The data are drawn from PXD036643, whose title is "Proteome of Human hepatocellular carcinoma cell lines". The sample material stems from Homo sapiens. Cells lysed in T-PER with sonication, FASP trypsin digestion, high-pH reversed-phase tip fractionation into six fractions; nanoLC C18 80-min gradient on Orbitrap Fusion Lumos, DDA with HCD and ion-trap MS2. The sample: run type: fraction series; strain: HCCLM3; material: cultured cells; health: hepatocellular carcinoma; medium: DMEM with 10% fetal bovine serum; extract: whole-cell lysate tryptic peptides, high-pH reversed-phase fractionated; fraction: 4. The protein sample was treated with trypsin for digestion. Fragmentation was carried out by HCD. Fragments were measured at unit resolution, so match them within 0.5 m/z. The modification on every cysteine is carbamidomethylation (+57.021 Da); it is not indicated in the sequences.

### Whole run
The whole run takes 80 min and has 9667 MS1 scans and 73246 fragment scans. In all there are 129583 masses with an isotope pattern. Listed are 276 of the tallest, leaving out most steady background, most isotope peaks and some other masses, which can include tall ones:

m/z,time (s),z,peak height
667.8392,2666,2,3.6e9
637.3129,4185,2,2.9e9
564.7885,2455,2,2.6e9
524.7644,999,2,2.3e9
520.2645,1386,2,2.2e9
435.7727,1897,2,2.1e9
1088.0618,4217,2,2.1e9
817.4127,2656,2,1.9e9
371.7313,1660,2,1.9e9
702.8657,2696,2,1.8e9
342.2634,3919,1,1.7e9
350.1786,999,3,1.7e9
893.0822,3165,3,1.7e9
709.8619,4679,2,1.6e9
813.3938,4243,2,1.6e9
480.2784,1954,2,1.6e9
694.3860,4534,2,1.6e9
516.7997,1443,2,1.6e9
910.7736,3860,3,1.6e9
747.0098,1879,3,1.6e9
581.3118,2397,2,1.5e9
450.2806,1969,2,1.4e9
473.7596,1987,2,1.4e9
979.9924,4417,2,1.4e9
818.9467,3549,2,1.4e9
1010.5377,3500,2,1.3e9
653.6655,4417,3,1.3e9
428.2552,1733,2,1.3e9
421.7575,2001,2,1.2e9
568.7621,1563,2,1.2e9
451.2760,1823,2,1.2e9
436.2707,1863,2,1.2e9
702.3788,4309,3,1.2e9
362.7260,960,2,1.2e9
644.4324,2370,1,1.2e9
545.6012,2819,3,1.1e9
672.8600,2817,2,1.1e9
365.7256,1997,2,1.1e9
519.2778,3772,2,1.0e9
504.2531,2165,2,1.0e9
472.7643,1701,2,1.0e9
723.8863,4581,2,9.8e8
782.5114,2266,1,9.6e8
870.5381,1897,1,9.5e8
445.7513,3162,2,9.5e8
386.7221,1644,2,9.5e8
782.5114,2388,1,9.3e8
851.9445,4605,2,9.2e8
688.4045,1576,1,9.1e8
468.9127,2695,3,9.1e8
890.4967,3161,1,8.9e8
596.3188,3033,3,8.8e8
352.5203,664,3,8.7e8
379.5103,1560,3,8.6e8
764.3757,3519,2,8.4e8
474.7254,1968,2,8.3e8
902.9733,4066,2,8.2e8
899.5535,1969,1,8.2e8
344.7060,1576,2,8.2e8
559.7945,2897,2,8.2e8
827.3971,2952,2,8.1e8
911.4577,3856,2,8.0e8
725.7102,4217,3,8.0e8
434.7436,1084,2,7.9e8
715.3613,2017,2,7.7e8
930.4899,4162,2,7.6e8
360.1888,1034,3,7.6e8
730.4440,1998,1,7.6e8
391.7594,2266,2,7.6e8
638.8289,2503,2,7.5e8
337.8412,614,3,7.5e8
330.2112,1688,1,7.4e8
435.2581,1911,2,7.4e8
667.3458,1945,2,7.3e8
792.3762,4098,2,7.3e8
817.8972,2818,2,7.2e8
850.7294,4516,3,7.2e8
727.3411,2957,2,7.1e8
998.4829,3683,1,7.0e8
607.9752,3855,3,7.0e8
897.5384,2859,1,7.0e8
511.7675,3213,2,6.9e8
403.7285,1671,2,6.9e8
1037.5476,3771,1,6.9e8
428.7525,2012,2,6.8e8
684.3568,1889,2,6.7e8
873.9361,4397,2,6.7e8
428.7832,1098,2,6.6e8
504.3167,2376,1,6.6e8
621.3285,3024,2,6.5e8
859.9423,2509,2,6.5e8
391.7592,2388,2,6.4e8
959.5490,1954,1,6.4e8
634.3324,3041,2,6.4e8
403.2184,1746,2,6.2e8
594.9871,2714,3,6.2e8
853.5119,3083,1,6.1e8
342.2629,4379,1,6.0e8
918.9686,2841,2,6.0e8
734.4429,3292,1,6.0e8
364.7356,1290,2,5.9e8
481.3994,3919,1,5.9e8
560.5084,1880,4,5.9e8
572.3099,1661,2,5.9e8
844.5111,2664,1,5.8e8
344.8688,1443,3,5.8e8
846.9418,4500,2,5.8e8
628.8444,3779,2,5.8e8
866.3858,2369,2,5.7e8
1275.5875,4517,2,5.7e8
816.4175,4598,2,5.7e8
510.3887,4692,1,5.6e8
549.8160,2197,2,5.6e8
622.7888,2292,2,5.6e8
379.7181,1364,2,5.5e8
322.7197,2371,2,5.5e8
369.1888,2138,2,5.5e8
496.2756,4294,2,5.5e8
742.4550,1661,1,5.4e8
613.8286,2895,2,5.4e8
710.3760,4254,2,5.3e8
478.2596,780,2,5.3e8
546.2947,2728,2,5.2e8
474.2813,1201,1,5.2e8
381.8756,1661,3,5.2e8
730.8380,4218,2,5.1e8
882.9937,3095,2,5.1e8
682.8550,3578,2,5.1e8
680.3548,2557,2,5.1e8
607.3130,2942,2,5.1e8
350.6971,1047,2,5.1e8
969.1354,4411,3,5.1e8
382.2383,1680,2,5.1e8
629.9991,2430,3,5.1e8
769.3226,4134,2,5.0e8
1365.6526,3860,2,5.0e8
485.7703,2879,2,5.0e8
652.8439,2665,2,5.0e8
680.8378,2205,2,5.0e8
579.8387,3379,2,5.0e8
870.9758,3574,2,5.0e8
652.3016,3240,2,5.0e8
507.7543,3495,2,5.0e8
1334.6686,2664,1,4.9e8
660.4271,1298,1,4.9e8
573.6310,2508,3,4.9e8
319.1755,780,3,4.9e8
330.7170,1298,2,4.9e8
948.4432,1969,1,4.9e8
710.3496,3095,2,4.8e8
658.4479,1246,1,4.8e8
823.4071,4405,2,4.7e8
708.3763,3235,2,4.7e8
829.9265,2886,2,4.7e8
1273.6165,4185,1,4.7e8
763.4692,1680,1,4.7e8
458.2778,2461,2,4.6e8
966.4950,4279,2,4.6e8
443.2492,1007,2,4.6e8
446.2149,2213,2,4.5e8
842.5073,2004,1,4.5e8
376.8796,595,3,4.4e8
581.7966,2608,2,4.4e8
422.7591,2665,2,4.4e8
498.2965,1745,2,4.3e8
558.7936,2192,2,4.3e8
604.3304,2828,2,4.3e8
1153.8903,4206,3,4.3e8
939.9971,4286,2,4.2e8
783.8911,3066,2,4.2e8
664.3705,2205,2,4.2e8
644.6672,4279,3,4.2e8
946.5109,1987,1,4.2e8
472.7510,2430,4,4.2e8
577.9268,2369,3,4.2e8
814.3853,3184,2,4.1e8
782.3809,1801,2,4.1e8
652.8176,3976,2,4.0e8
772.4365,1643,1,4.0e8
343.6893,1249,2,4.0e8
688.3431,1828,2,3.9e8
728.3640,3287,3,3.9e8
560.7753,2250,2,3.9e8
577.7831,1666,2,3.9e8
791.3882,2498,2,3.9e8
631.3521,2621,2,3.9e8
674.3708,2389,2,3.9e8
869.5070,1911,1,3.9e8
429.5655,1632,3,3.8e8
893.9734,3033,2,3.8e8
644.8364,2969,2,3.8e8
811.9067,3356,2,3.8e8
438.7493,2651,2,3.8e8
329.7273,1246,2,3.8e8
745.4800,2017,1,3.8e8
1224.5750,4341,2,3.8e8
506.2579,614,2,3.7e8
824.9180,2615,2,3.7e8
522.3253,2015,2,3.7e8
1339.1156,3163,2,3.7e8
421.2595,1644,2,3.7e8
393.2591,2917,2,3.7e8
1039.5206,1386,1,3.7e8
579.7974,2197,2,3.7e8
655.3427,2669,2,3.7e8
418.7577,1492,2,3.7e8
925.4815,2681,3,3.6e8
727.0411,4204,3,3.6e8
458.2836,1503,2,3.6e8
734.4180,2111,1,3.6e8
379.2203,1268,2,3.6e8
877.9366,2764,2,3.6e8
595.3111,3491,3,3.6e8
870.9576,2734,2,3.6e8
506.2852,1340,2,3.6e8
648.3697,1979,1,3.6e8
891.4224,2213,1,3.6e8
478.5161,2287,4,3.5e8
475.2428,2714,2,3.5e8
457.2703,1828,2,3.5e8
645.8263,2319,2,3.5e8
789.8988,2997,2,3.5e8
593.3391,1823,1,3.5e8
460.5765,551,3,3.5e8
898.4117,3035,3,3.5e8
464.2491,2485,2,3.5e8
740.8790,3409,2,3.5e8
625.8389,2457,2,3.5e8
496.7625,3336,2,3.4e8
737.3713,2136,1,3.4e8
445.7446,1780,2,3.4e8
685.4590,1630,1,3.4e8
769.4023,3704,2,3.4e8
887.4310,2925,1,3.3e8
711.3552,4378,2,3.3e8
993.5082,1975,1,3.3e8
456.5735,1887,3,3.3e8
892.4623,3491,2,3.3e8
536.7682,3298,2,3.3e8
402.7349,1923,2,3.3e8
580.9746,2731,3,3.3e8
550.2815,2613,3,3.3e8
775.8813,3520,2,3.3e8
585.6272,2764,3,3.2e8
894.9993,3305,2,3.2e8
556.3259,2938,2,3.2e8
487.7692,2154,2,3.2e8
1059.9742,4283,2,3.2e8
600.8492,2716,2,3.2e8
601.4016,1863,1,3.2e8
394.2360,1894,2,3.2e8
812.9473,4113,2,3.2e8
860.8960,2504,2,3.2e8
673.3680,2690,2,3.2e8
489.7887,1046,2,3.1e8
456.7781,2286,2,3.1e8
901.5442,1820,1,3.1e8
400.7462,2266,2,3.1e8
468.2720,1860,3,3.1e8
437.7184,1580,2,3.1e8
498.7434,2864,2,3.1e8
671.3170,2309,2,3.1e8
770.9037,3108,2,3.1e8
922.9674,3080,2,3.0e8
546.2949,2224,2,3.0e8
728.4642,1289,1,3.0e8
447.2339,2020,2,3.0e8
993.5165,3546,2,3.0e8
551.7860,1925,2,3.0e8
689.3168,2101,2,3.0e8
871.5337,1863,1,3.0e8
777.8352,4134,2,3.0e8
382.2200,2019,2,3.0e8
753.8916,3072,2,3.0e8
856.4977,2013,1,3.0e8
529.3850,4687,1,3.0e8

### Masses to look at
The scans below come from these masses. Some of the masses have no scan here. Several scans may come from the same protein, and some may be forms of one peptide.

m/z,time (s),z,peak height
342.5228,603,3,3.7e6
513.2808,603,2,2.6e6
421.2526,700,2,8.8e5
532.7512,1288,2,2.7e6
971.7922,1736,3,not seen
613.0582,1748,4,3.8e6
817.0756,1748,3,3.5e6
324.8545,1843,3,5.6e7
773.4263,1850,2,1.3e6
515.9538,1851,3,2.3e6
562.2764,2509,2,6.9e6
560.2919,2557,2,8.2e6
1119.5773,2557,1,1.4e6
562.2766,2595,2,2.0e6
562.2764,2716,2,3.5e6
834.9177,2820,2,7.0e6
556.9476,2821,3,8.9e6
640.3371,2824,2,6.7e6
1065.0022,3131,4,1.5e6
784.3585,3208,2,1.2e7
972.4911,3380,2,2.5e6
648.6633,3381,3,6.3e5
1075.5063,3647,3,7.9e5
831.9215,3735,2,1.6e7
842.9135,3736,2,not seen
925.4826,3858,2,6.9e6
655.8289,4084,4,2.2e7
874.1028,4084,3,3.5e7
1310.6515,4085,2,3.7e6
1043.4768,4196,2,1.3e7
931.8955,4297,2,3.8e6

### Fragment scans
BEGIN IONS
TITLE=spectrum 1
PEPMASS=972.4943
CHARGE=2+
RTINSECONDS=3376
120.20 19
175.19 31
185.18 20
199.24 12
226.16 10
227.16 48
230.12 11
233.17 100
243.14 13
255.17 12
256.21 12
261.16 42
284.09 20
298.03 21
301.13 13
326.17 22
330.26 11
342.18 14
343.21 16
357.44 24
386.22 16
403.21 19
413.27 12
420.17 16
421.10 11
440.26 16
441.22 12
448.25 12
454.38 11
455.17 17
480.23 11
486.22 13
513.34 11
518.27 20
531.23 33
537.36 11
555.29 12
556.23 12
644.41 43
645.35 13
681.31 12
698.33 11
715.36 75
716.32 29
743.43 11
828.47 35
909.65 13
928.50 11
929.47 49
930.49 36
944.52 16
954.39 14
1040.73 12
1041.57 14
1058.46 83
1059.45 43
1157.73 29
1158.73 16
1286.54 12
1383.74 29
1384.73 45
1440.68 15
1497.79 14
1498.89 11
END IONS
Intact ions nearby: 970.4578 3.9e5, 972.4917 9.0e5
Putative peptide: FIADGGPEVETIALQNNR
Estimated confidence: 99%
From: SURP and G-patch domain-containing protein 1 (SUGP1, Q8IWZ8)
Assignments: y1 = 175.19; a2 = 233.17; b2-H2O = 243.14; b2 = 261.16; y3-NH3 = 386.22; y3 = 403.21; b5-H2O = 486.22; y4-H2O = 513.34; y4 = 531.23; y5 = 644.41; y5 13C = 645.35; y6-NH3 = 698.33; y6 = 715.36; y6 13C = 716.32; y7 = 828.47; y8 = 929.47; y8 13C = 930.49; y9-NH3 = 1041.57; y9 = 1058.46; y9 13C = 1059.45; y10 = 1157.73; y10 13C = 1158.73; y11 = 1286.54; y12 = 1383.74; y13 = 1440.68; y14 = 1497.79; y14 13C = 1498.89

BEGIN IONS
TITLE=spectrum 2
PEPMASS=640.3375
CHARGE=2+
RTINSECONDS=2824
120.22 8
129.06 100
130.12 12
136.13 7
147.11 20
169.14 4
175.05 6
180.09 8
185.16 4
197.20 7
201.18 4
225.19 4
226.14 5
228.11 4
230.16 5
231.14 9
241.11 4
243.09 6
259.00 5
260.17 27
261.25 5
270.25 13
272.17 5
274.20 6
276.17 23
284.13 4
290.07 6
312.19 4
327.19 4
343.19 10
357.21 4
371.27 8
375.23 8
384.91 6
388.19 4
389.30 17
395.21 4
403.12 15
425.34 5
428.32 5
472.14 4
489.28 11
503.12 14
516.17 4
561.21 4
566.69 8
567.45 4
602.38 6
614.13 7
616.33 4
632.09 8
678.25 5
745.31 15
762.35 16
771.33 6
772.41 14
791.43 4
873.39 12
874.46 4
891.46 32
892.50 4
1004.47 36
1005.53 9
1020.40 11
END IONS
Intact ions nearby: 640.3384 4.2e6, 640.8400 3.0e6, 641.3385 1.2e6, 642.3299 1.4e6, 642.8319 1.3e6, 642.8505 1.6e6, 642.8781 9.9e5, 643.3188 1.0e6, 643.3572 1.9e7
Putative peptide: FKIECLNDIK
Estimated confidence: 99%
From: Phosphatidate phosphatase LPIN2 (LPIN2, Q92539)
Assignments: y1-H2O = 129.06; y1 = 147.11; y2-NH3 = 243.09; y2 = 260.17; b2 = 276.17; y3-H2O = 357.21; b3-H2O = 371.27; y3 = 375.23; b3 = 389.30; y4 = 489.28; y8²⁺ = 503.12; y5 = 602.38; b5 = 678.25; y6-NH3 = 745.31; y6 = 762.35; b6 = 791.43; y7-H2O = 873.39; y7 = 891.46; y7 13C = 892.50; y8 = 1004.47; y8 13C = 1005.53; b8 = 1020.40

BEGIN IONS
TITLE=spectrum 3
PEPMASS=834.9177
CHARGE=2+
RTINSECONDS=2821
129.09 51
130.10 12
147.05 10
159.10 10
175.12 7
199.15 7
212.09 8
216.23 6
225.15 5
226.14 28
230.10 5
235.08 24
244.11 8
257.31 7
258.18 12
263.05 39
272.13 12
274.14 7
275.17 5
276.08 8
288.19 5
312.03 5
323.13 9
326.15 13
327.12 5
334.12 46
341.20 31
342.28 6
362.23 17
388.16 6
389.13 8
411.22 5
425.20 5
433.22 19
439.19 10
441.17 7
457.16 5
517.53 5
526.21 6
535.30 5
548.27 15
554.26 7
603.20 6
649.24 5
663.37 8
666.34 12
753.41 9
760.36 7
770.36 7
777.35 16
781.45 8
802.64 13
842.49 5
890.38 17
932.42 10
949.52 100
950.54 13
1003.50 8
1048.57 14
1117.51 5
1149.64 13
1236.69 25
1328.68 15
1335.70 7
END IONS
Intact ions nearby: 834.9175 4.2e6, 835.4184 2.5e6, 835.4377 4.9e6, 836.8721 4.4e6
Putative peptide: PKDPNNLLNDWSQK
Estimated confidence: 99%
From: 26S proteasome non-ATPase regulatory subunit 12 (PSMD12, O00232)
Assignments: y1-H2O = 129.09; y1 = 147.05; W immonium = 159.10; b2 = 226.14; y2-H2O = 257.31; y2-NH3 = 258.18; y2 = 275.17; b3-H2O = 323.13; b3 = 341.20; y3 = 362.23; b5-NH3 = 535.30; y4 = 548.27; b6-NH3 = 649.24; y5 = 663.37; b6 = 666.34; y6-NH3 = 760.36; y6 = 777.35; y7 = 890.38; y8 = 1003.50; y9 = 1117.51; y11 = 1328.68

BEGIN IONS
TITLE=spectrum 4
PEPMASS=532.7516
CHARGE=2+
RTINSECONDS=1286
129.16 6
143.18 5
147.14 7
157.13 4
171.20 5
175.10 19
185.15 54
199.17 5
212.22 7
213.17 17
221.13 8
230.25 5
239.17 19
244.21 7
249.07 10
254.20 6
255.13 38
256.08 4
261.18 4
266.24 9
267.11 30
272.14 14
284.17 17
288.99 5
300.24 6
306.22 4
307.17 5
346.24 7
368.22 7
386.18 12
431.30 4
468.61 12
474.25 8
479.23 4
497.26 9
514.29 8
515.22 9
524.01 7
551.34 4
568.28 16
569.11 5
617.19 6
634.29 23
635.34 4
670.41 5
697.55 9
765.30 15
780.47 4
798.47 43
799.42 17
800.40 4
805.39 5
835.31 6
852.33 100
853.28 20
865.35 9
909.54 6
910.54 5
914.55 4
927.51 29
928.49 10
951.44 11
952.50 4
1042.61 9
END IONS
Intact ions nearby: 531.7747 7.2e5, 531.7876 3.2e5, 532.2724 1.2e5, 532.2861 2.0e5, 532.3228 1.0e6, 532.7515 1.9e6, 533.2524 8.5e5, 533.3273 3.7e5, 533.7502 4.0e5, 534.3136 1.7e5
Putative peptide: LVSMCQGNR
Estimated confidence: 99%
From: Annexin A7 (ANXA7, P20073)
Assignments: y1-H2O = 157.13; y1 = 175.10; a2 = 185.15; b2 = 213.17; y2-NH3 or a3 = 272.14; b3 = 300.24; y3 = 346.24; b4 = 431.30; y4 = 474.25; y5-NH3 = 617.19; y5 = 634.29; y5 13C = 635.34; y6 = 765.30; y7-NH3 = 835.31; y7 = 852.33; y7 13C = 853.28; y8 = 951.44; y8 13C = 952.50

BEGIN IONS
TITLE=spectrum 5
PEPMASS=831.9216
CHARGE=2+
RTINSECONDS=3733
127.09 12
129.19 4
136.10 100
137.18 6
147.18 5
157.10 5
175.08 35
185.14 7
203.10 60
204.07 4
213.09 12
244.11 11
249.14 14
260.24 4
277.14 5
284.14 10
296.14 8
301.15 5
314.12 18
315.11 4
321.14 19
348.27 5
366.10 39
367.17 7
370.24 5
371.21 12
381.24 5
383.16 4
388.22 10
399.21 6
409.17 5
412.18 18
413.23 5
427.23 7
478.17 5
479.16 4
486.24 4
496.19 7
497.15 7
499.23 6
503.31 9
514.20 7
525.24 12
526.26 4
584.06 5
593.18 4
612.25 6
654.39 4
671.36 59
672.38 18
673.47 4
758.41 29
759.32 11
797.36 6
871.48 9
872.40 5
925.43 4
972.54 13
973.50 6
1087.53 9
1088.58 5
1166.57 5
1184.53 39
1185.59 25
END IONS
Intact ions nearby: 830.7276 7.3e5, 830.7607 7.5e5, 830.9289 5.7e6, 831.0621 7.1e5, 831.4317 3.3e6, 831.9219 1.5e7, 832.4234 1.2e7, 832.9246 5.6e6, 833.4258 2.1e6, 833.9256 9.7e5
Putative peptide: AMYLPDTLSPADQLK
Estimated confidence: 99%
From: Mitochondrial proton/calcium exchanger protein (LETM1, O95202)
Assignments: y1-H2O = 129.19; Y immonium = 136.10; y1 = 147.18; a2 = 175.08; b2-H2O = 185.14; b2 = 203.10; y2 = 260.24; b3-H2O = 348.27; b3 = 366.10; b3 13C = 367.17; y3-H2O = 370.24; y3-NH3 = 371.21; y3 = 388.22; y4-NH3 = 486.24; y4 = 503.31; y6-NH3 = 654.39; y6 = 671.36; y6 13C = 672.38; y7 = 758.41; y7 13C = 759.32; y8 = 871.48; y8 13C = 872.40; y9 = 972.54; y9 13C = 973.50; y10 = 1087.53; y10 13C = 1088.58; y11-H2O = 1166.57; y11 = 1184.53; y11 13C = 1185.59

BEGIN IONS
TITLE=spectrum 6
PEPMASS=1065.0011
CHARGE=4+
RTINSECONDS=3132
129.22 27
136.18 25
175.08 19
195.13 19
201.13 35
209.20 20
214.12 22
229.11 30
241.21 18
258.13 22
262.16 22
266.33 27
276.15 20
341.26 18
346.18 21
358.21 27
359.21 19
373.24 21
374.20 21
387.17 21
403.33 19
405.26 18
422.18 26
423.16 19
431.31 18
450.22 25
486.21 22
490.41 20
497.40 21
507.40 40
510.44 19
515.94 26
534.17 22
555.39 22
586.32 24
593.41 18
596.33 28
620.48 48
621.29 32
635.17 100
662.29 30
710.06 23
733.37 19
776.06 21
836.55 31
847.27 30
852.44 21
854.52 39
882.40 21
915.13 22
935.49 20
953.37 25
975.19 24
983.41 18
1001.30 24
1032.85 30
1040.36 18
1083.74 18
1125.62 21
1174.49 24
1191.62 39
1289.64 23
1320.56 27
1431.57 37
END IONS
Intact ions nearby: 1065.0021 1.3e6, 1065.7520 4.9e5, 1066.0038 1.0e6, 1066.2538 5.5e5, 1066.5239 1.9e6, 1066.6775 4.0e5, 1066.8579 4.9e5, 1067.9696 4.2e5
Putative peptide: VNVHGIFSVSSASLVEVHKSEENEEPMETDQNAKEEEK selected as M+1
Estimated confidence: 98%
From: Heat shock 70 kDa protein 4 (HSPA4, P34932)
Assignments: b2 = 214.12; y2-H2O = 258.13; y2 = 276.15; y3-H2O = 387.17; y3 = 405.26; a4 = 422.18; b4 = 450.22; b5 = 507.40; y4 = 534.17; y10²⁺ = 596.33; b6 = 620.48; y5 = 662.29; y6 = 733.37; b8-H2O = 836.55; y7 = 847.27; b8 = 854.52; b9-H2O = 935.49; b9 = 953.37; b10 = 1040.36; y10-NH3 = 1174.49; y10 = 1191.62; y11 = 1320.56

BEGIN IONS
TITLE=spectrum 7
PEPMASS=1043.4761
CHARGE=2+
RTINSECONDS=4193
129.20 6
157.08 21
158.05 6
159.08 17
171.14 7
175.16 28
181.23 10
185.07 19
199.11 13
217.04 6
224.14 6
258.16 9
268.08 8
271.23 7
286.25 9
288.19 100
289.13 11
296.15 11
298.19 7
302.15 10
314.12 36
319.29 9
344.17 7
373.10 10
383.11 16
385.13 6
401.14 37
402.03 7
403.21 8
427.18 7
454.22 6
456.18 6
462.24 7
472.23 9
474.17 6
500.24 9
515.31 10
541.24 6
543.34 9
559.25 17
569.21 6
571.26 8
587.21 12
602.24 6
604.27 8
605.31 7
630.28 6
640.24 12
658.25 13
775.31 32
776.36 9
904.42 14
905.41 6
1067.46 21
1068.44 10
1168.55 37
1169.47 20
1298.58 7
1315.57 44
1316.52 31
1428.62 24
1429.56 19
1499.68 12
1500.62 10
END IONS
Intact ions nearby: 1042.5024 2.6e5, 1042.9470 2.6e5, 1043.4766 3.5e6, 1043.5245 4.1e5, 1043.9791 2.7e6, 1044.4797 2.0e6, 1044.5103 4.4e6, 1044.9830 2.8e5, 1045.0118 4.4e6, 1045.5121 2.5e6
Putative peptide: SPTDWALFTYEGNSNDIR
Estimated confidence: 99%
From: Drebrin-like protein (DBNL, Q9UJU6)
Assignments: a2 or y1-H2O = 157.08; W immonium = 159.08; y1 = 175.16; b2 = 185.07; a3 = 258.16; b3-H2O = 268.08; y2-NH3 = 271.23; b3 = 286.25; y2 = 288.19; a4 = 373.10; b4-H2O = 383.11; y3-H2O = 385.13; b4 = 401.14; b4 13C = 402.03; y3 = 403.21; y4-NH3 = 500.24; a5 = 559.25; b5-H2O = 569.21; b5 = 587.21; y5 = 604.27; a6 = 630.28; b6-H2O = 640.24; b6 = 658.25; y7 = 775.31; y7 13C = 776.36; y8 = 904.42; y8 13C = 905.41; y9 = 1067.46; y9 13C = 1068.44; y10 = 1168.55; y10 13C = 1169.47; y11-NH3 = 1298.58; y11 = 1315.57; y11 13C = 1316.52; y12 = 1428.62; y12 13C = 1429.56; y13 = 1499.68; y13 13C = 1500.62

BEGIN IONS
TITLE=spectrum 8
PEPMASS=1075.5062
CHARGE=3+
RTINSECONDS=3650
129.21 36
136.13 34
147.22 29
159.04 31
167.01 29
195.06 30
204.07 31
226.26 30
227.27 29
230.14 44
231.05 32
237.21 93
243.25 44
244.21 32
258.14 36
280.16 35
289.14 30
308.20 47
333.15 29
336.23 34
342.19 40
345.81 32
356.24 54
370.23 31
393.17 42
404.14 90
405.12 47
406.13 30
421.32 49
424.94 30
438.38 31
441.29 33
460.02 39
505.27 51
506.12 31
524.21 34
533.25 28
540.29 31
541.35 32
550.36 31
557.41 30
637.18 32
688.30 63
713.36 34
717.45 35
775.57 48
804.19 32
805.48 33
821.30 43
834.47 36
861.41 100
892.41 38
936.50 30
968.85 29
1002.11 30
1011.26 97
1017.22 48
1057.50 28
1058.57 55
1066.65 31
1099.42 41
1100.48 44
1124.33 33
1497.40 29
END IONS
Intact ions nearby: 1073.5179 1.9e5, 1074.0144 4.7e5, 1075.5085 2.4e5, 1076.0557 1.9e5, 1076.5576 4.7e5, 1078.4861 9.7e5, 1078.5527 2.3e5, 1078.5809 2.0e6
Putative peptide: KGCQVEFSYPPLIPGDGHDSHTLPEEWK selected as M+1
Estimated confidence: 45%
Close rivals: anything else (prob. 55%)
From: Late secretory pathway protein AVL9 homolog (AVL9, Q8NBF6), if the peptide is right
Assignments: Y immonium = 136.13; y1 = 147.22; W immonium = 159.04; y2²⁺ = 167.01; y2 = 333.15; b9²⁺ = 550.36; y5 = 688.30; y14²⁺ = 804.19; b8 = 936.50; b9 = 1099.42

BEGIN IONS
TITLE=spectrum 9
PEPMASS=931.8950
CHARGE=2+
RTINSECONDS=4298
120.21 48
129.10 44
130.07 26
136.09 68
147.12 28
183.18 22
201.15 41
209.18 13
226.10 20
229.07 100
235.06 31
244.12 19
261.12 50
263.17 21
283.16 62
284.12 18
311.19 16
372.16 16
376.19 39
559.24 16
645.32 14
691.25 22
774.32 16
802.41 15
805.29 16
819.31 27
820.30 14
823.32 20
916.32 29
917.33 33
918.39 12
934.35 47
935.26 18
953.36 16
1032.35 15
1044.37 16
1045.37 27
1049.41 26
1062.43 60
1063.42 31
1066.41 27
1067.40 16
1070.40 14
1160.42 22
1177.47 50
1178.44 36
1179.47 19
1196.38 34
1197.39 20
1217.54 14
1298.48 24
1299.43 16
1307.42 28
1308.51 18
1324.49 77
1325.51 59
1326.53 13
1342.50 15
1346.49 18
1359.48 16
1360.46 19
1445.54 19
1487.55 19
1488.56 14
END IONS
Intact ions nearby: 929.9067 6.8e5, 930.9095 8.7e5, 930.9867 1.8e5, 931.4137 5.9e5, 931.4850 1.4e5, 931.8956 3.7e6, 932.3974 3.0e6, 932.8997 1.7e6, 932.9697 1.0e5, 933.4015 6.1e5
Putative peptide: IDFYFDENPYFENK plus a sodium ion in place of a proton (+21.982 Da), site not determined
Estimated confidence: 90%
From: Protein SET (SET, Q01105) (or a close relative)
Assignments: F immonium = 120.21; y1-H2O = 129.10; Y immonium = 136.09; y1 = 147.12; a2 = 201.15; b2 = 229.07; y2-NH3 = 244.12; y2 = 261.12; y3-H2O = 372.16; b3 = 376.19; b7-H2O = 934.35; b7-H2O 13C = 935.26; y8-NH3 = 1045.37; b8-NH3 = 1049.41; y8 = 1062.43; y8 13C = 1063.42; b8 = 1066.41; b8 13C = 1067.40; y9-NH3 = 1160.42; y9 = 1177.47; y9 13C = 1178.44; a10 = 1298.48; y10 = 1324.49; y10 13C = 1325.51; b10 = 1326.53; a11 = 1445.54; y11 = 1487.55; y11 13C = 1488.56

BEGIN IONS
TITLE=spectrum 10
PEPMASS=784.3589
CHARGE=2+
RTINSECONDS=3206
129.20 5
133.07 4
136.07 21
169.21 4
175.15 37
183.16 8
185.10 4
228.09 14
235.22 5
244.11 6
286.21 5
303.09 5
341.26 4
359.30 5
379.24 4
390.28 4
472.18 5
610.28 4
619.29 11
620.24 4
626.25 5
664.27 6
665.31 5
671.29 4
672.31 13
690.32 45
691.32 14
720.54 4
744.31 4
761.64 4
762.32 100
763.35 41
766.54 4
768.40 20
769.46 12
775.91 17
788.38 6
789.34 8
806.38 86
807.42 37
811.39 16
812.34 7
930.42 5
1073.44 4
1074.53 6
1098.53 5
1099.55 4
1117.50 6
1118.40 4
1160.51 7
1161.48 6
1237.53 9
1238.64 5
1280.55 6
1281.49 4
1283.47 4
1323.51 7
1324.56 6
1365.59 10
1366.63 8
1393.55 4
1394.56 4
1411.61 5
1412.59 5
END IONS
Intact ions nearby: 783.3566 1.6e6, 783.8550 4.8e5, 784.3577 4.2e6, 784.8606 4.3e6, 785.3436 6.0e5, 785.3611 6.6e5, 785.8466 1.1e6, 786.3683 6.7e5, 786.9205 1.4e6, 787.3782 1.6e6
Putative peptide: GAVYSFDPVGSYQR with a sodium ion in place of a proton (+21.982 Da); the site is not settled
Estimated confidence: 90%
From: Proteasome subunit beta type-1 (PSMB1, P20618)
Assignments: b2 = 129.20; Y immonium = 136.07; y1 = 175.15; b3 = 228.09; y2-NH3 = 286.21; y2 = 303.09; y8²⁺ = 472.18; y5 = 610.28; y12²⁺ = 720.54; b7-H2O = 744.31; b7 = 762.32; b7 13C = 763.35; y7-H2O = 788.38; y7-NH3 = 789.34; y7 = 806.38; y7 13C = 807.42; a9 = 930.42; y9-NH3 = 1073.44; a11 = 1074.53; y10-NH3 = 1160.51; y10-NH3 13C = 1161.48; a12 = 1237.53; y11-NH3 = 1323.51; y11-NH3 13C = 1324.56; a13 = 1365.59; b13 = 1393.55; b13 13C = 1394.56

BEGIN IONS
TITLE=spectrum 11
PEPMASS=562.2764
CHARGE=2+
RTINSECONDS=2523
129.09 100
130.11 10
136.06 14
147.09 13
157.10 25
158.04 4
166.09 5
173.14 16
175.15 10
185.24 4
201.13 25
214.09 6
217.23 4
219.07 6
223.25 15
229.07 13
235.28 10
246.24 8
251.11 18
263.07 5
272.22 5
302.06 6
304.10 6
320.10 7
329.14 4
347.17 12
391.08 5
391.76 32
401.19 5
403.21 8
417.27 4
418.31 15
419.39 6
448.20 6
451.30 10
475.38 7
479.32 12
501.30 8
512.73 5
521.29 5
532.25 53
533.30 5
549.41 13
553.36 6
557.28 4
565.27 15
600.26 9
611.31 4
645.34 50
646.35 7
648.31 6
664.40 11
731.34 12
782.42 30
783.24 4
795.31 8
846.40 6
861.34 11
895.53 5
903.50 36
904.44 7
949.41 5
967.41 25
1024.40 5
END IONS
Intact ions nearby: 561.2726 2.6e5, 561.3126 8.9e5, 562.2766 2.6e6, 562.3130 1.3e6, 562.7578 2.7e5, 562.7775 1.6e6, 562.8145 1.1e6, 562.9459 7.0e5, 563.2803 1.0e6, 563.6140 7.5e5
Putative peptide: GVGDMVM(ox)ATVK
Estimated confidence: 55%
Close rivals: GVGDM(ox)VMATVK (prob. 45%)
From: Large ribosomal subunit protein uL14 (RPL23, P62829)
Assignments (top candidate): a2 = 129.09; y1 = 147.09; b2 = 157.10; b3 = 214.09; y2-NH3 = 229.07; y2 = 246.24; b4 = 329.14; y3 = 347.17; y4-NH3 = 401.19; y4 = 418.31; y4 13C = 419.39; prec-H2O²⁺ = 553.36; y5 = 565.27; y6 = 664.40; y7 = 795.31; y9 = 967.41

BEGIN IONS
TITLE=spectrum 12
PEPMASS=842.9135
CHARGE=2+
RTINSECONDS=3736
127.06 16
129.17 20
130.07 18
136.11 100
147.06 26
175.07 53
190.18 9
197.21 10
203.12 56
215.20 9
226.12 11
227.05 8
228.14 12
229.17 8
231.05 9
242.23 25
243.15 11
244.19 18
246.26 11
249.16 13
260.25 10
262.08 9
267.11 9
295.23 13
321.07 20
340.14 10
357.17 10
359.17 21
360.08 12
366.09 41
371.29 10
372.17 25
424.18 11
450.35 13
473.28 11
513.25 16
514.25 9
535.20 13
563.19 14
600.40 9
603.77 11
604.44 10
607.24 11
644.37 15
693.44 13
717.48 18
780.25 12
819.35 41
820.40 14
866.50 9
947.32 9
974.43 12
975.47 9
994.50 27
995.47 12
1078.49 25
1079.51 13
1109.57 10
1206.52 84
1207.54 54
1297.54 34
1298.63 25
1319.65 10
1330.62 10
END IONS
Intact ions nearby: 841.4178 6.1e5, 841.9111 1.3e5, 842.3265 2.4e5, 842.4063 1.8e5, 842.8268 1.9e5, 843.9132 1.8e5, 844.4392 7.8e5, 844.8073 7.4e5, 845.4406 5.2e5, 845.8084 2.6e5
Relative to scan 5, the neutral mass is about 21.98 Da heavier. Recurring here: scan 5's b2, b3, y1 and y2. Shifted by that mass: that scan's y6 to 693.44, y7 to 780.25, y9 to 994.50, y10 to 1109.57, y11 to 1206.52.
Putative peptide: AMYLPDTLSPADQLK + a sodium ion in place of a proton (+21.982 Da) (site open)
Estimated confidence: 90%
From: Mitochondrial proton/calcium exchanger protein (LETM1, O95202)
Assignments: Y immonium = 136.11; y1 = 147.06; a2 = 175.07; b2 = 203.12; y2-H2O = 242.23; y2 = 260.25; b3 = 366.09; y11²⁺ = 603.77; y6 = 693.44; y7 = 780.25; b9-H2O = 974.43; b9-H2O 13C = 975.47; y9 = 994.50; y9 13C = 995.47; y10 = 1109.57; y11 = 1206.52; y11 13C = 1207.54; b12 = 1297.54; b12 13C = 1298.63; y12 = 1319.65

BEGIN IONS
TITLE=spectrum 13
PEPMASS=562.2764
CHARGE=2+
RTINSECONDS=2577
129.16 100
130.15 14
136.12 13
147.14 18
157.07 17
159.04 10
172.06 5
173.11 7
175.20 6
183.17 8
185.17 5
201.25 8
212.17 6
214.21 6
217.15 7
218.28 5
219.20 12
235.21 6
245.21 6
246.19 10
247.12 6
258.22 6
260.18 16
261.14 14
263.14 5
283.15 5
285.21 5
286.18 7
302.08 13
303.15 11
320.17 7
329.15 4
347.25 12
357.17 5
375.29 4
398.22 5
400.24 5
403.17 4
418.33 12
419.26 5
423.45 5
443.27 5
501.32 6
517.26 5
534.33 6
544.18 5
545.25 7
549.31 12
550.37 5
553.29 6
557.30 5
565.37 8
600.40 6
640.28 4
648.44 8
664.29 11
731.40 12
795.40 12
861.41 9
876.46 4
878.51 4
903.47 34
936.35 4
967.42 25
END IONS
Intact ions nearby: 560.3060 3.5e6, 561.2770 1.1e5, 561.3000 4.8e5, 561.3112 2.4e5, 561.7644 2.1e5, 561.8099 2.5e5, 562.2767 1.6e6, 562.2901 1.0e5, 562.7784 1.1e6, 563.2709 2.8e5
Putative peptide: GVGDM(ox)VMATVK
Estimated confidence: 70%
Close rivals: GVGDMVM(ox)ATVK (prob. 25%)
From: Large ribosomal subunit protein uL14 (RPL23, P62829)
Assignments (top candidate): a2 = 129.16; y1 = 147.14; b2 = 157.07; b3 = 214.21; y2 = 246.19; b4 = 329.15; y3 = 347.25; y7²⁺ = 398.22; y4-H2O = 400.24; y4 = 418.33; y5 = 549.31; y5 13C = 550.37; prec-H2O²⁺ = 553.29; b6-H2O = 557.30; y6 = 648.44; y7 = 795.40; b9 = 878.51; y9 = 967.42

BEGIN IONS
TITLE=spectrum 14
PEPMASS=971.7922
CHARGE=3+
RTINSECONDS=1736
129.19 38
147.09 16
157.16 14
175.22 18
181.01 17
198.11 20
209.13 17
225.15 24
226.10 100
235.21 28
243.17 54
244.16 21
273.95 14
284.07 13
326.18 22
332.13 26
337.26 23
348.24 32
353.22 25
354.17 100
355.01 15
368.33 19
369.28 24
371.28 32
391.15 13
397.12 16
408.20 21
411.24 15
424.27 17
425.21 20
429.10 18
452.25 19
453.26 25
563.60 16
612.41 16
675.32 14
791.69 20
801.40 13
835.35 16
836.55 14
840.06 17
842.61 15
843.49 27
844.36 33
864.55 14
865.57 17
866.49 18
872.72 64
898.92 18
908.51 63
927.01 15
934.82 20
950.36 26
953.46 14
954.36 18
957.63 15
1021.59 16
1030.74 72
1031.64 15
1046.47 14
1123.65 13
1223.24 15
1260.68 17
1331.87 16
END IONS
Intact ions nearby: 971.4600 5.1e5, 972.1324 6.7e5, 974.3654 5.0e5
Putative peptide: QNQVASPQPPHPGEITNAHNSSCISNK selected as M+1
Estimated confidence: 85%
Close rivals: anything else (prob. 15%)
From: SURP and G-patch domain-containing protein 1 (SUGP1, Q8IWZ8)
Assignments: y1-H2O = 129.19; y1 = 147.09; b2-H2O = 225.15; b2-NH3 = 226.10; b2 = 243.17; y3 = 348.24; b3-H2O = 353.22; b3-NH3 = 354.17; b3-NH3 13C = 355.01; b3 = 371.28; b4-H2O = 452.25; b4-NH3 = 453.26; b8-H2O = 835.35; b17²⁺ = 898.92; b9 = 950.36; y19²⁺ = 1030.74; y9 = 1046.47

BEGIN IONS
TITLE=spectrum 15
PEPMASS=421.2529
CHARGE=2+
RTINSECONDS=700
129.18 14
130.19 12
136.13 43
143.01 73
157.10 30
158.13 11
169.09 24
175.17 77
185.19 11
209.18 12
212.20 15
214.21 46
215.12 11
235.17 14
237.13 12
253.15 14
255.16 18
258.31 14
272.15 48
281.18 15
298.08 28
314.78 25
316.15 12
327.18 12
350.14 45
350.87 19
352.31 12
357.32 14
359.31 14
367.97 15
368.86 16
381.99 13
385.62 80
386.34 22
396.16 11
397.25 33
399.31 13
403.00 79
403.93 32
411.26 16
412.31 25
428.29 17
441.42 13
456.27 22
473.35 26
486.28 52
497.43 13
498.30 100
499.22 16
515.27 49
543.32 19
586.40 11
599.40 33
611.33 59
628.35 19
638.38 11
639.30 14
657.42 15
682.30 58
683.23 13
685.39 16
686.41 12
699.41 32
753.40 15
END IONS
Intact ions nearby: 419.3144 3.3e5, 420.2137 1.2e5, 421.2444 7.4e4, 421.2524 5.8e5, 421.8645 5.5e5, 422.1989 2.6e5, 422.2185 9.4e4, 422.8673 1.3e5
Putative peptide: AAAISRPR
Estimated confidence: 99%
From: Drebrin-like protein (DBNL, Q9UJU6)
Assignments: b2 = 143.01; y1-H2O = 157.10; y1 = 175.17; b3 = 214.21; y2-NH3 = 255.16; y4²⁺ = 258.31; y2 = 272.15; y5²⁺ = 314.78; b4 = 327.18; y6²⁺ = 350.14; y3-NH3 = 411.26; prec-H2O²⁺ = 412.31; y3 = 428.29; y4 = 515.27; y5 = 628.35; y6 = 699.41; y7-NH3 = 753.40

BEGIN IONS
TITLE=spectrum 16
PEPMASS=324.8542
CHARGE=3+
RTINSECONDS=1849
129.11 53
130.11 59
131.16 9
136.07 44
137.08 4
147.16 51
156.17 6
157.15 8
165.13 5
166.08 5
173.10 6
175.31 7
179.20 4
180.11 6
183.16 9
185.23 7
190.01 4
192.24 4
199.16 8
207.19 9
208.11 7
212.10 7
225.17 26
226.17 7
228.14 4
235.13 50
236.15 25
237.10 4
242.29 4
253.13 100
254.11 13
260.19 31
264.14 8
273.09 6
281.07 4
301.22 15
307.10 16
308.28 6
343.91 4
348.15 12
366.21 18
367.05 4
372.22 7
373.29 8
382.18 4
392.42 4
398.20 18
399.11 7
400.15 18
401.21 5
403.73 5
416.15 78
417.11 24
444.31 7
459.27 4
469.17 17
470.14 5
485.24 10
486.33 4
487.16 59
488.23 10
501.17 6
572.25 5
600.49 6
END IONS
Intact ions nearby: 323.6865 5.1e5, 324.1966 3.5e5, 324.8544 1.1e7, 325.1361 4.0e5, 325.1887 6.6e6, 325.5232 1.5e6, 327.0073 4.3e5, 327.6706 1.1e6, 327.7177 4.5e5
Putative peptide: unidentified

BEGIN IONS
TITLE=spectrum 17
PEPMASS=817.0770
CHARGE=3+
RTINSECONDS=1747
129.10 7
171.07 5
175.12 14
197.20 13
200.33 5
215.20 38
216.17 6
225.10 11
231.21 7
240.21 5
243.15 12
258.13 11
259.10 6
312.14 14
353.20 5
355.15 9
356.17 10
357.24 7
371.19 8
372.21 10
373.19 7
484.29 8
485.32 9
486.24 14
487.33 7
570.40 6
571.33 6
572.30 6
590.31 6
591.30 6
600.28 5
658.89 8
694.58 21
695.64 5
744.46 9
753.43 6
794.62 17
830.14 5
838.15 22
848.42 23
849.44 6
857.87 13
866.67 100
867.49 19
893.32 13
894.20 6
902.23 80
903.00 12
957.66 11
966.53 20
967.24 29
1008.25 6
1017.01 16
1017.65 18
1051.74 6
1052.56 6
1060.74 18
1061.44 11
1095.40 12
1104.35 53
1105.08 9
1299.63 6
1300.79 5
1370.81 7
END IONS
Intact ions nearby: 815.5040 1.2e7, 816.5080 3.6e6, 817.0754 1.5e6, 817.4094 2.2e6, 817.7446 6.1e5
Putative peptide: ELSSTEAGSTVAGAALRPSHHSQR
Estimated confidence: 99%
From: FK506-binding protein 15 (FKBP15, Q5T1M5)
Assignments: y1 = 175.12; a2 = 215.20; b2-H2O = 225.10; b2 = 243.15; b3-H2O = 312.14; y3-H2O = 372.21; y12²⁺ = 658.89; y13²⁺ = 694.58; y15²⁺ = 794.62; y16²⁺ = 838.15; y7 = 848.42; y7 13C = 849.44; y17²⁺ = 866.67; b19²⁺ or y18-H2O²⁺ = 893.32; y18²⁺ = 902.23; y19-H2O²⁺ = 957.66; y19²⁺ = 966.53; y20-H2O²⁺ = 1008.25; y20²⁺ = 1017.01; y21-H2O²⁺ = 1051.74; y21²⁺ = 1060.74; y22²⁺ = 1104.35; y12-NH3 = 1299.63; y12-NH3 13C = 1300.79

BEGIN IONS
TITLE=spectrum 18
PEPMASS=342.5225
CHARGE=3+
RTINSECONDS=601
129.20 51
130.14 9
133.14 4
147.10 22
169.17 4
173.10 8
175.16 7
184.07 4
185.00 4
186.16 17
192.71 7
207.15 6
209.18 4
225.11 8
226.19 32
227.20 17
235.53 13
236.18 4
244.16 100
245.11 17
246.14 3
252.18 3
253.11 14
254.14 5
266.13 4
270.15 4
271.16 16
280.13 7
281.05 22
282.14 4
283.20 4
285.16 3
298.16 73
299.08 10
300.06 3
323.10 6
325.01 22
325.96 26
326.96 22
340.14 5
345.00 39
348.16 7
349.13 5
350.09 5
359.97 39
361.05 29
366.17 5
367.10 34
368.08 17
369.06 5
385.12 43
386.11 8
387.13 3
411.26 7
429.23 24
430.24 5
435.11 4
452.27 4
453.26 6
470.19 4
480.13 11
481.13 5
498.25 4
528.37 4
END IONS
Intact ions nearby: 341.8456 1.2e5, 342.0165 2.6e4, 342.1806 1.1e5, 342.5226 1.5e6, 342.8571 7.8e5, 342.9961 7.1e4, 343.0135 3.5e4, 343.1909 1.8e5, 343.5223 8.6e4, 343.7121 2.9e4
Putative peptide: CHSLVGKPK
Estimated confidence: 99%
From: Caspase-6 (CASP6, P55212)
Assignments: y1 = 147.10; y2-H2O = 226.19; y2 = 244.16; b2-H2O = 280.13; b2 = 298.16; b3-H2O = 367.10; b3 = 385.12; b3 13C = 386.11; y4 = 429.23; y4 13C = 430.24; b4 = 498.25; y5 = 528.37

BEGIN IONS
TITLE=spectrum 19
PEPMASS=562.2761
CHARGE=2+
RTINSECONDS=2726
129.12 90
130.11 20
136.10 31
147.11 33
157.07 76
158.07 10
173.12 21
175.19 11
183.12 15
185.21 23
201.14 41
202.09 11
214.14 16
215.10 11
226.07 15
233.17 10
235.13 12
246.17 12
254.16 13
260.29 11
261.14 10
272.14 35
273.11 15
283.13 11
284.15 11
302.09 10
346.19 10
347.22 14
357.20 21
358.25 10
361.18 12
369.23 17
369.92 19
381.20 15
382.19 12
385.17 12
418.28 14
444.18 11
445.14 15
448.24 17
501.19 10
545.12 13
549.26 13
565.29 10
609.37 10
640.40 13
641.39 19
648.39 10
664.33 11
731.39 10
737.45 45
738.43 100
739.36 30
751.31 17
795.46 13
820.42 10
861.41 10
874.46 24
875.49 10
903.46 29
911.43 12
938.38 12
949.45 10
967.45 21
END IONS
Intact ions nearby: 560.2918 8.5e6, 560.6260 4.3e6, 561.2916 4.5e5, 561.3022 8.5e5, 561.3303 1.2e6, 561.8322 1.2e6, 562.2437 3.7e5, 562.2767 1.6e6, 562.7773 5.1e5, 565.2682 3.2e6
Putative peptide: GVGDMVM(ox)ATVK
Estimated confidence: 65%
Close rivals: GVGDM(ox)VMATVK (prob. 30%)
From: Large ribosomal subunit protein uL14 (RPL23, P62829)
Assignments (top candidate): a2 = 129.12; y1 = 147.11; b2 = 157.07; b3 = 214.14; y2 = 246.17; y5²⁺ = 283.13; y3 = 347.22; y4 = 418.28; y5 = 565.29; y6 = 664.33; y7 = 795.46; y9-H2O or a10 = 949.45; y9 = 967.45

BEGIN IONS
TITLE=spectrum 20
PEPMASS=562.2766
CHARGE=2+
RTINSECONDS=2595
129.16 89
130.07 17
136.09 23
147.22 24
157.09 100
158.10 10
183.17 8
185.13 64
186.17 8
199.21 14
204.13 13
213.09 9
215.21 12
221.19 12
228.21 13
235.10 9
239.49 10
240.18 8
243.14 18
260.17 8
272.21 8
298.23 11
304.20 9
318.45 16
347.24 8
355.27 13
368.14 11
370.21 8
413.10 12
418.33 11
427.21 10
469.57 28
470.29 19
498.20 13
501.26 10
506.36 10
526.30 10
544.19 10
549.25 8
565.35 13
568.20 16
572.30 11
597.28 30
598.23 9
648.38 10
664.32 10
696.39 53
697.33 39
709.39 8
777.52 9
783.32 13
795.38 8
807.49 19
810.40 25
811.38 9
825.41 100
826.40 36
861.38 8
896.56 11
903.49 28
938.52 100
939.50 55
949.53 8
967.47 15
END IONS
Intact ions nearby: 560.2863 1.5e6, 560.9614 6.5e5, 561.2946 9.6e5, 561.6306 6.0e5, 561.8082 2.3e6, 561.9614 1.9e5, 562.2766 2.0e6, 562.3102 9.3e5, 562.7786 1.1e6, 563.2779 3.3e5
Putative peptide: GVGDMVM(ox)ATVK
Estimated confidence: 75%
Close rivals: GVGDM(ox)VMATVK (prob. 25%)
From: Large ribosomal subunit protein uL14 (RPL23, P62829)
Assignments (top candidate): a2 = 129.16; y1 = 147.22; b2 = 157.09; y2-H2O = 228.21; y3 = 347.24; y4 = 418.33; y5 = 565.35; y6 = 664.32; b8 or y7-H2O = 777.52; y7 = 795.38; y9 = 967.47

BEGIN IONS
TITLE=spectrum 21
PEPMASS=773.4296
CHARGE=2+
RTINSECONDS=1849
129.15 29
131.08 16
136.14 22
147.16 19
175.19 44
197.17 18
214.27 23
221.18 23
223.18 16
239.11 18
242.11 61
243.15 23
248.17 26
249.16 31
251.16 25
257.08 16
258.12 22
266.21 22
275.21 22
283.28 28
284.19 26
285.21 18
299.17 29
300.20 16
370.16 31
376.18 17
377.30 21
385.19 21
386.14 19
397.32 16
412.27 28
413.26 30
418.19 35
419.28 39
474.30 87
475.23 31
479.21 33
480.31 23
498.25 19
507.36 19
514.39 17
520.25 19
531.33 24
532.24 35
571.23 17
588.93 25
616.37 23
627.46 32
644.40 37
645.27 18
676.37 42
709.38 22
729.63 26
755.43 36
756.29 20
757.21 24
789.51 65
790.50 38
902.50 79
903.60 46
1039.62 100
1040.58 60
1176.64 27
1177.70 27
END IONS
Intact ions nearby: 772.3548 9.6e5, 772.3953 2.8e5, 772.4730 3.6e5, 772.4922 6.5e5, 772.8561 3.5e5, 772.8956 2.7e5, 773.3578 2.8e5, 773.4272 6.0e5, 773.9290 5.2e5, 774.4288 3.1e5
Putative peptide: LQQHHLLSDVTVR
Estimated confidence: 99%
From: Late secretory pathway protein AVL9 homolog (AVL9, Q8NBF6)
Assignments: y1 = 175.19; a2 = 214.27; b2 = 242.11; b3 = 370.16; y4 = 474.30; y4 13C = 475.23; b8²⁺ or a4 = 479.21; b4 = 507.36; y9²⁺ = 520.25; y10²⁺ = 588.93; a5 = 616.37; b5 = 644.40; b5 13C = 645.27; y6 = 676.37; y7 = 789.51; y7 13C = 790.50; y8 = 902.50; y8 13C = 903.60; y9 = 1039.62; y9 13C = 1040.58; y10 = 1176.64

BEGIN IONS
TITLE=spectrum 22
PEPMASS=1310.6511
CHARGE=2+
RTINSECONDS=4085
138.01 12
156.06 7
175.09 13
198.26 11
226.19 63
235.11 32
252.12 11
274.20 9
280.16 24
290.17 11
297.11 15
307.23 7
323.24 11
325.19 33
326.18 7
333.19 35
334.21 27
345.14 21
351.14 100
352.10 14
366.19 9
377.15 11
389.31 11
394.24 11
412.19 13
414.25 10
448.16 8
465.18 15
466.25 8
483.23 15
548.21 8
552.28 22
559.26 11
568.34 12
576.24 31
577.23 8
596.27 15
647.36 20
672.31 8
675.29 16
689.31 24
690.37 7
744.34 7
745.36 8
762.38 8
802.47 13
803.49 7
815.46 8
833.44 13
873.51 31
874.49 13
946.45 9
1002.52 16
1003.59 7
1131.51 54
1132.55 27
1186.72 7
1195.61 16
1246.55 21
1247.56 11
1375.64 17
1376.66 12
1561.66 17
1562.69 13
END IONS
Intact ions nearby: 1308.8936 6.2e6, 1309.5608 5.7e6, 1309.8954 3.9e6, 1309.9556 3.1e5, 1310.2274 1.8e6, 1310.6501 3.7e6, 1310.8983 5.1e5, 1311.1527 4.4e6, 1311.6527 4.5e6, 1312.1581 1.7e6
Putative peptide: VNHPQVSALLGEEDEEALHYLTR
Estimated confidence: 99%
From: Protein SET (SET, Q01105)
Assignments: y1 = 175.09; a3 = 323.24; b3-H2O = 333.19; b3 = 351.14; b3 13C = 352.10; y3 = 389.31; b4 = 448.16; a5 = 548.21; y4 = 552.28; b5-NH3 = 559.26; b5 = 576.24; b5 13C = 577.23; a6 = 647.36; y5-NH3 = 672.31; b6 = 675.29; y5 = 689.31; y5 13C = 690.37; b7-H2O = 744.34; b7-NH3 = 745.36; b7 = 762.38; y6 = 802.47; y6 13C = 803.49; b8-H2O = 815.46; b8 = 833.44; y7 = 873.51; y7 13C = 874.49; b9 = 946.45; y8 = 1002.52; y8 13C = 1003.59; y9 = 1131.51; y9 13C = 1132.55; y10 = 1246.55; y10 13C = 1247.56; y11 = 1375.64; y11 13C = 1376.66; y13 = 1561.66; y13 13C = 1562.69

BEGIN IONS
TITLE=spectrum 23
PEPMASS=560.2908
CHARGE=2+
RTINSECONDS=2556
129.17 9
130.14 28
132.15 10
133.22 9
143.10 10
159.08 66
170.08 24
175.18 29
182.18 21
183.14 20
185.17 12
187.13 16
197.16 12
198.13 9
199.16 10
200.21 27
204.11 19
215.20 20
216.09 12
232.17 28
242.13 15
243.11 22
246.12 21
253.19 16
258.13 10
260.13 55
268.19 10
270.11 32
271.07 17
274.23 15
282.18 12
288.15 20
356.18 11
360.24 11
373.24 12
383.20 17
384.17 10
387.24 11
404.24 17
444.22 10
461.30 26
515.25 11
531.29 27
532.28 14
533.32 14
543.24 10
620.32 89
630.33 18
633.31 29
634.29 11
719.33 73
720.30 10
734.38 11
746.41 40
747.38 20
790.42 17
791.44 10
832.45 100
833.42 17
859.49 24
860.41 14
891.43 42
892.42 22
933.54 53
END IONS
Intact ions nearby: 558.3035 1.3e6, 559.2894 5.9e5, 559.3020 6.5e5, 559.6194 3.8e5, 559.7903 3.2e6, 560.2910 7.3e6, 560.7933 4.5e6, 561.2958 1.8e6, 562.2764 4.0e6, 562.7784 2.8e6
Putative peptide: EGVDGNFLLR
Estimated confidence: 95%
From: SH2 domain-containing protein 1B (SH2D1B, O14796)
Assignments: a2 = 159.08; y1 = 175.18; b2 = 187.13; a3 = 258.13; b3-H2O = 268.19; y2 = 288.15; y6²⁺ = 360.24; a4 = 373.24; b4-H2O = 383.20; b7 or y6 = 719.33; b8 = 832.45; b8 13C = 833.42; y8 = 933.54

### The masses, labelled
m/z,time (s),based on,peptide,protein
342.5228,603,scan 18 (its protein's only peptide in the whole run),CHSLVGKPK,CASP6 (rests on one peptide)
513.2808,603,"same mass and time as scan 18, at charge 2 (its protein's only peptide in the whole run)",CHSLVGKPK,CASP6 (rests on one peptide)
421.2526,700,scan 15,AAAISRPR,DBNL
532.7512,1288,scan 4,LVSMCQGNR,ANXA7
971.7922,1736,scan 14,QNQVASPQPPHPGEITNAHNSSCISNK selected as M+1,SUGP1
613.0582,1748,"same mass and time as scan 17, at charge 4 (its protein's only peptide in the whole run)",ELSSTEAGSTVAGAALRPSHHSQR,FKBP15 (rests on one peptide)
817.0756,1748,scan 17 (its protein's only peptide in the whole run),ELSSTEAGSTVAGAALRPSHHSQR,FKBP15 (rests on one peptide)
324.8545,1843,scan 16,not assigned,-
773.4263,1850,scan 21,LQQHHLLSDVTVR,AVL9
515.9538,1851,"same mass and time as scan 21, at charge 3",LQQHHLLSDVTVR,AVL9
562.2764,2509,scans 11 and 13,GVGDM(ox)VMATVK (site uncertain),RPL23
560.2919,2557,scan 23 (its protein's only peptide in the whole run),EGVDGNFLLR,SH2D1B (rests on one peptide)
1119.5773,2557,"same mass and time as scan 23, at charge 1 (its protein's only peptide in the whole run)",EGVDGNFLLR,SH2D1B (rests on one peptide)
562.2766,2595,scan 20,GVGDMVM(ox)ATVK (site uncertain),RPL23
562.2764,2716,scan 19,GVGDMVM(ox)ATVK (site uncertain),RPL23
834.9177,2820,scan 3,PKDPNNLLNDWSQK,PSMD12
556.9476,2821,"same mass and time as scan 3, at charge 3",PKDPNNLLNDWSQK,PSMD12
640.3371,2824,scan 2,FKIECLNDIK,LPIN2
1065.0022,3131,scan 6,VNVHGIFSVSSASLVEVHKSEENEEPMETDQNAKEEEK selected as M+1,HSPA4
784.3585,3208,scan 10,GAVYSFDPVGSYQR with a sodium ion in place of a proton (+21.982 Da) (unlocalised),PSMB1
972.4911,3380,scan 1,FIADGGPEVETIALQNNR,SUGP1
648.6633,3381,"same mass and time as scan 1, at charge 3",FIADGGPEVETIALQNNR,SUGP1
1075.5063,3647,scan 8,KGCQVEFSYPPLIPGDGHDSHTLPEEWK selected as M+1 (only a guess),"AVL9, if the peptide is right"
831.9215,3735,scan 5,AMYLPDTLSPADQLK,LETM1
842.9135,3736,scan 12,AMYLPDTLSPADQLK + a sodium ion in place of a proton (+21.982 Da) (site open),LETM1
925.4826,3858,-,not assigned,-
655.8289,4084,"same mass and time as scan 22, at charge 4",VNHPQVSALLGEEDEEALHYLTR,SET
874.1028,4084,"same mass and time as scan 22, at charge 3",VNHPQVSALLGEEDEEALHYLTR,SET
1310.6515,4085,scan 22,VNHPQVSALLGEEDEEALHYLTR,SET
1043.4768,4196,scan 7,SPTDWALFTYEGNSNDIR,DBNL
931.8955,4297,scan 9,"IDFYFDENPYFENK plus a sodium ion in place of a proton (+21.982 Da), site not determined",SET (or a close relative)

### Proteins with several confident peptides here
- Scans 1 and 14: 2 peptides of SURP and G-patch domain-containing protein 1 (SUGP1, Q8IWZ8). These scans cover residues 56-82 and 273-290 of its 645 residues.
- Scans 7 and 15: 2 peptides of Drebrin-like protein (DBNL, Q9UJU6). These scans cover residues 24-41 and 302-309 of its 430 residues.
- Scans 9 and 22: 2 peptides of Protein SET (SET, Q01105). These scans cover residues 100-122 and 137-150 of its 290 residues. 1 of the peptides could also come from a close relative.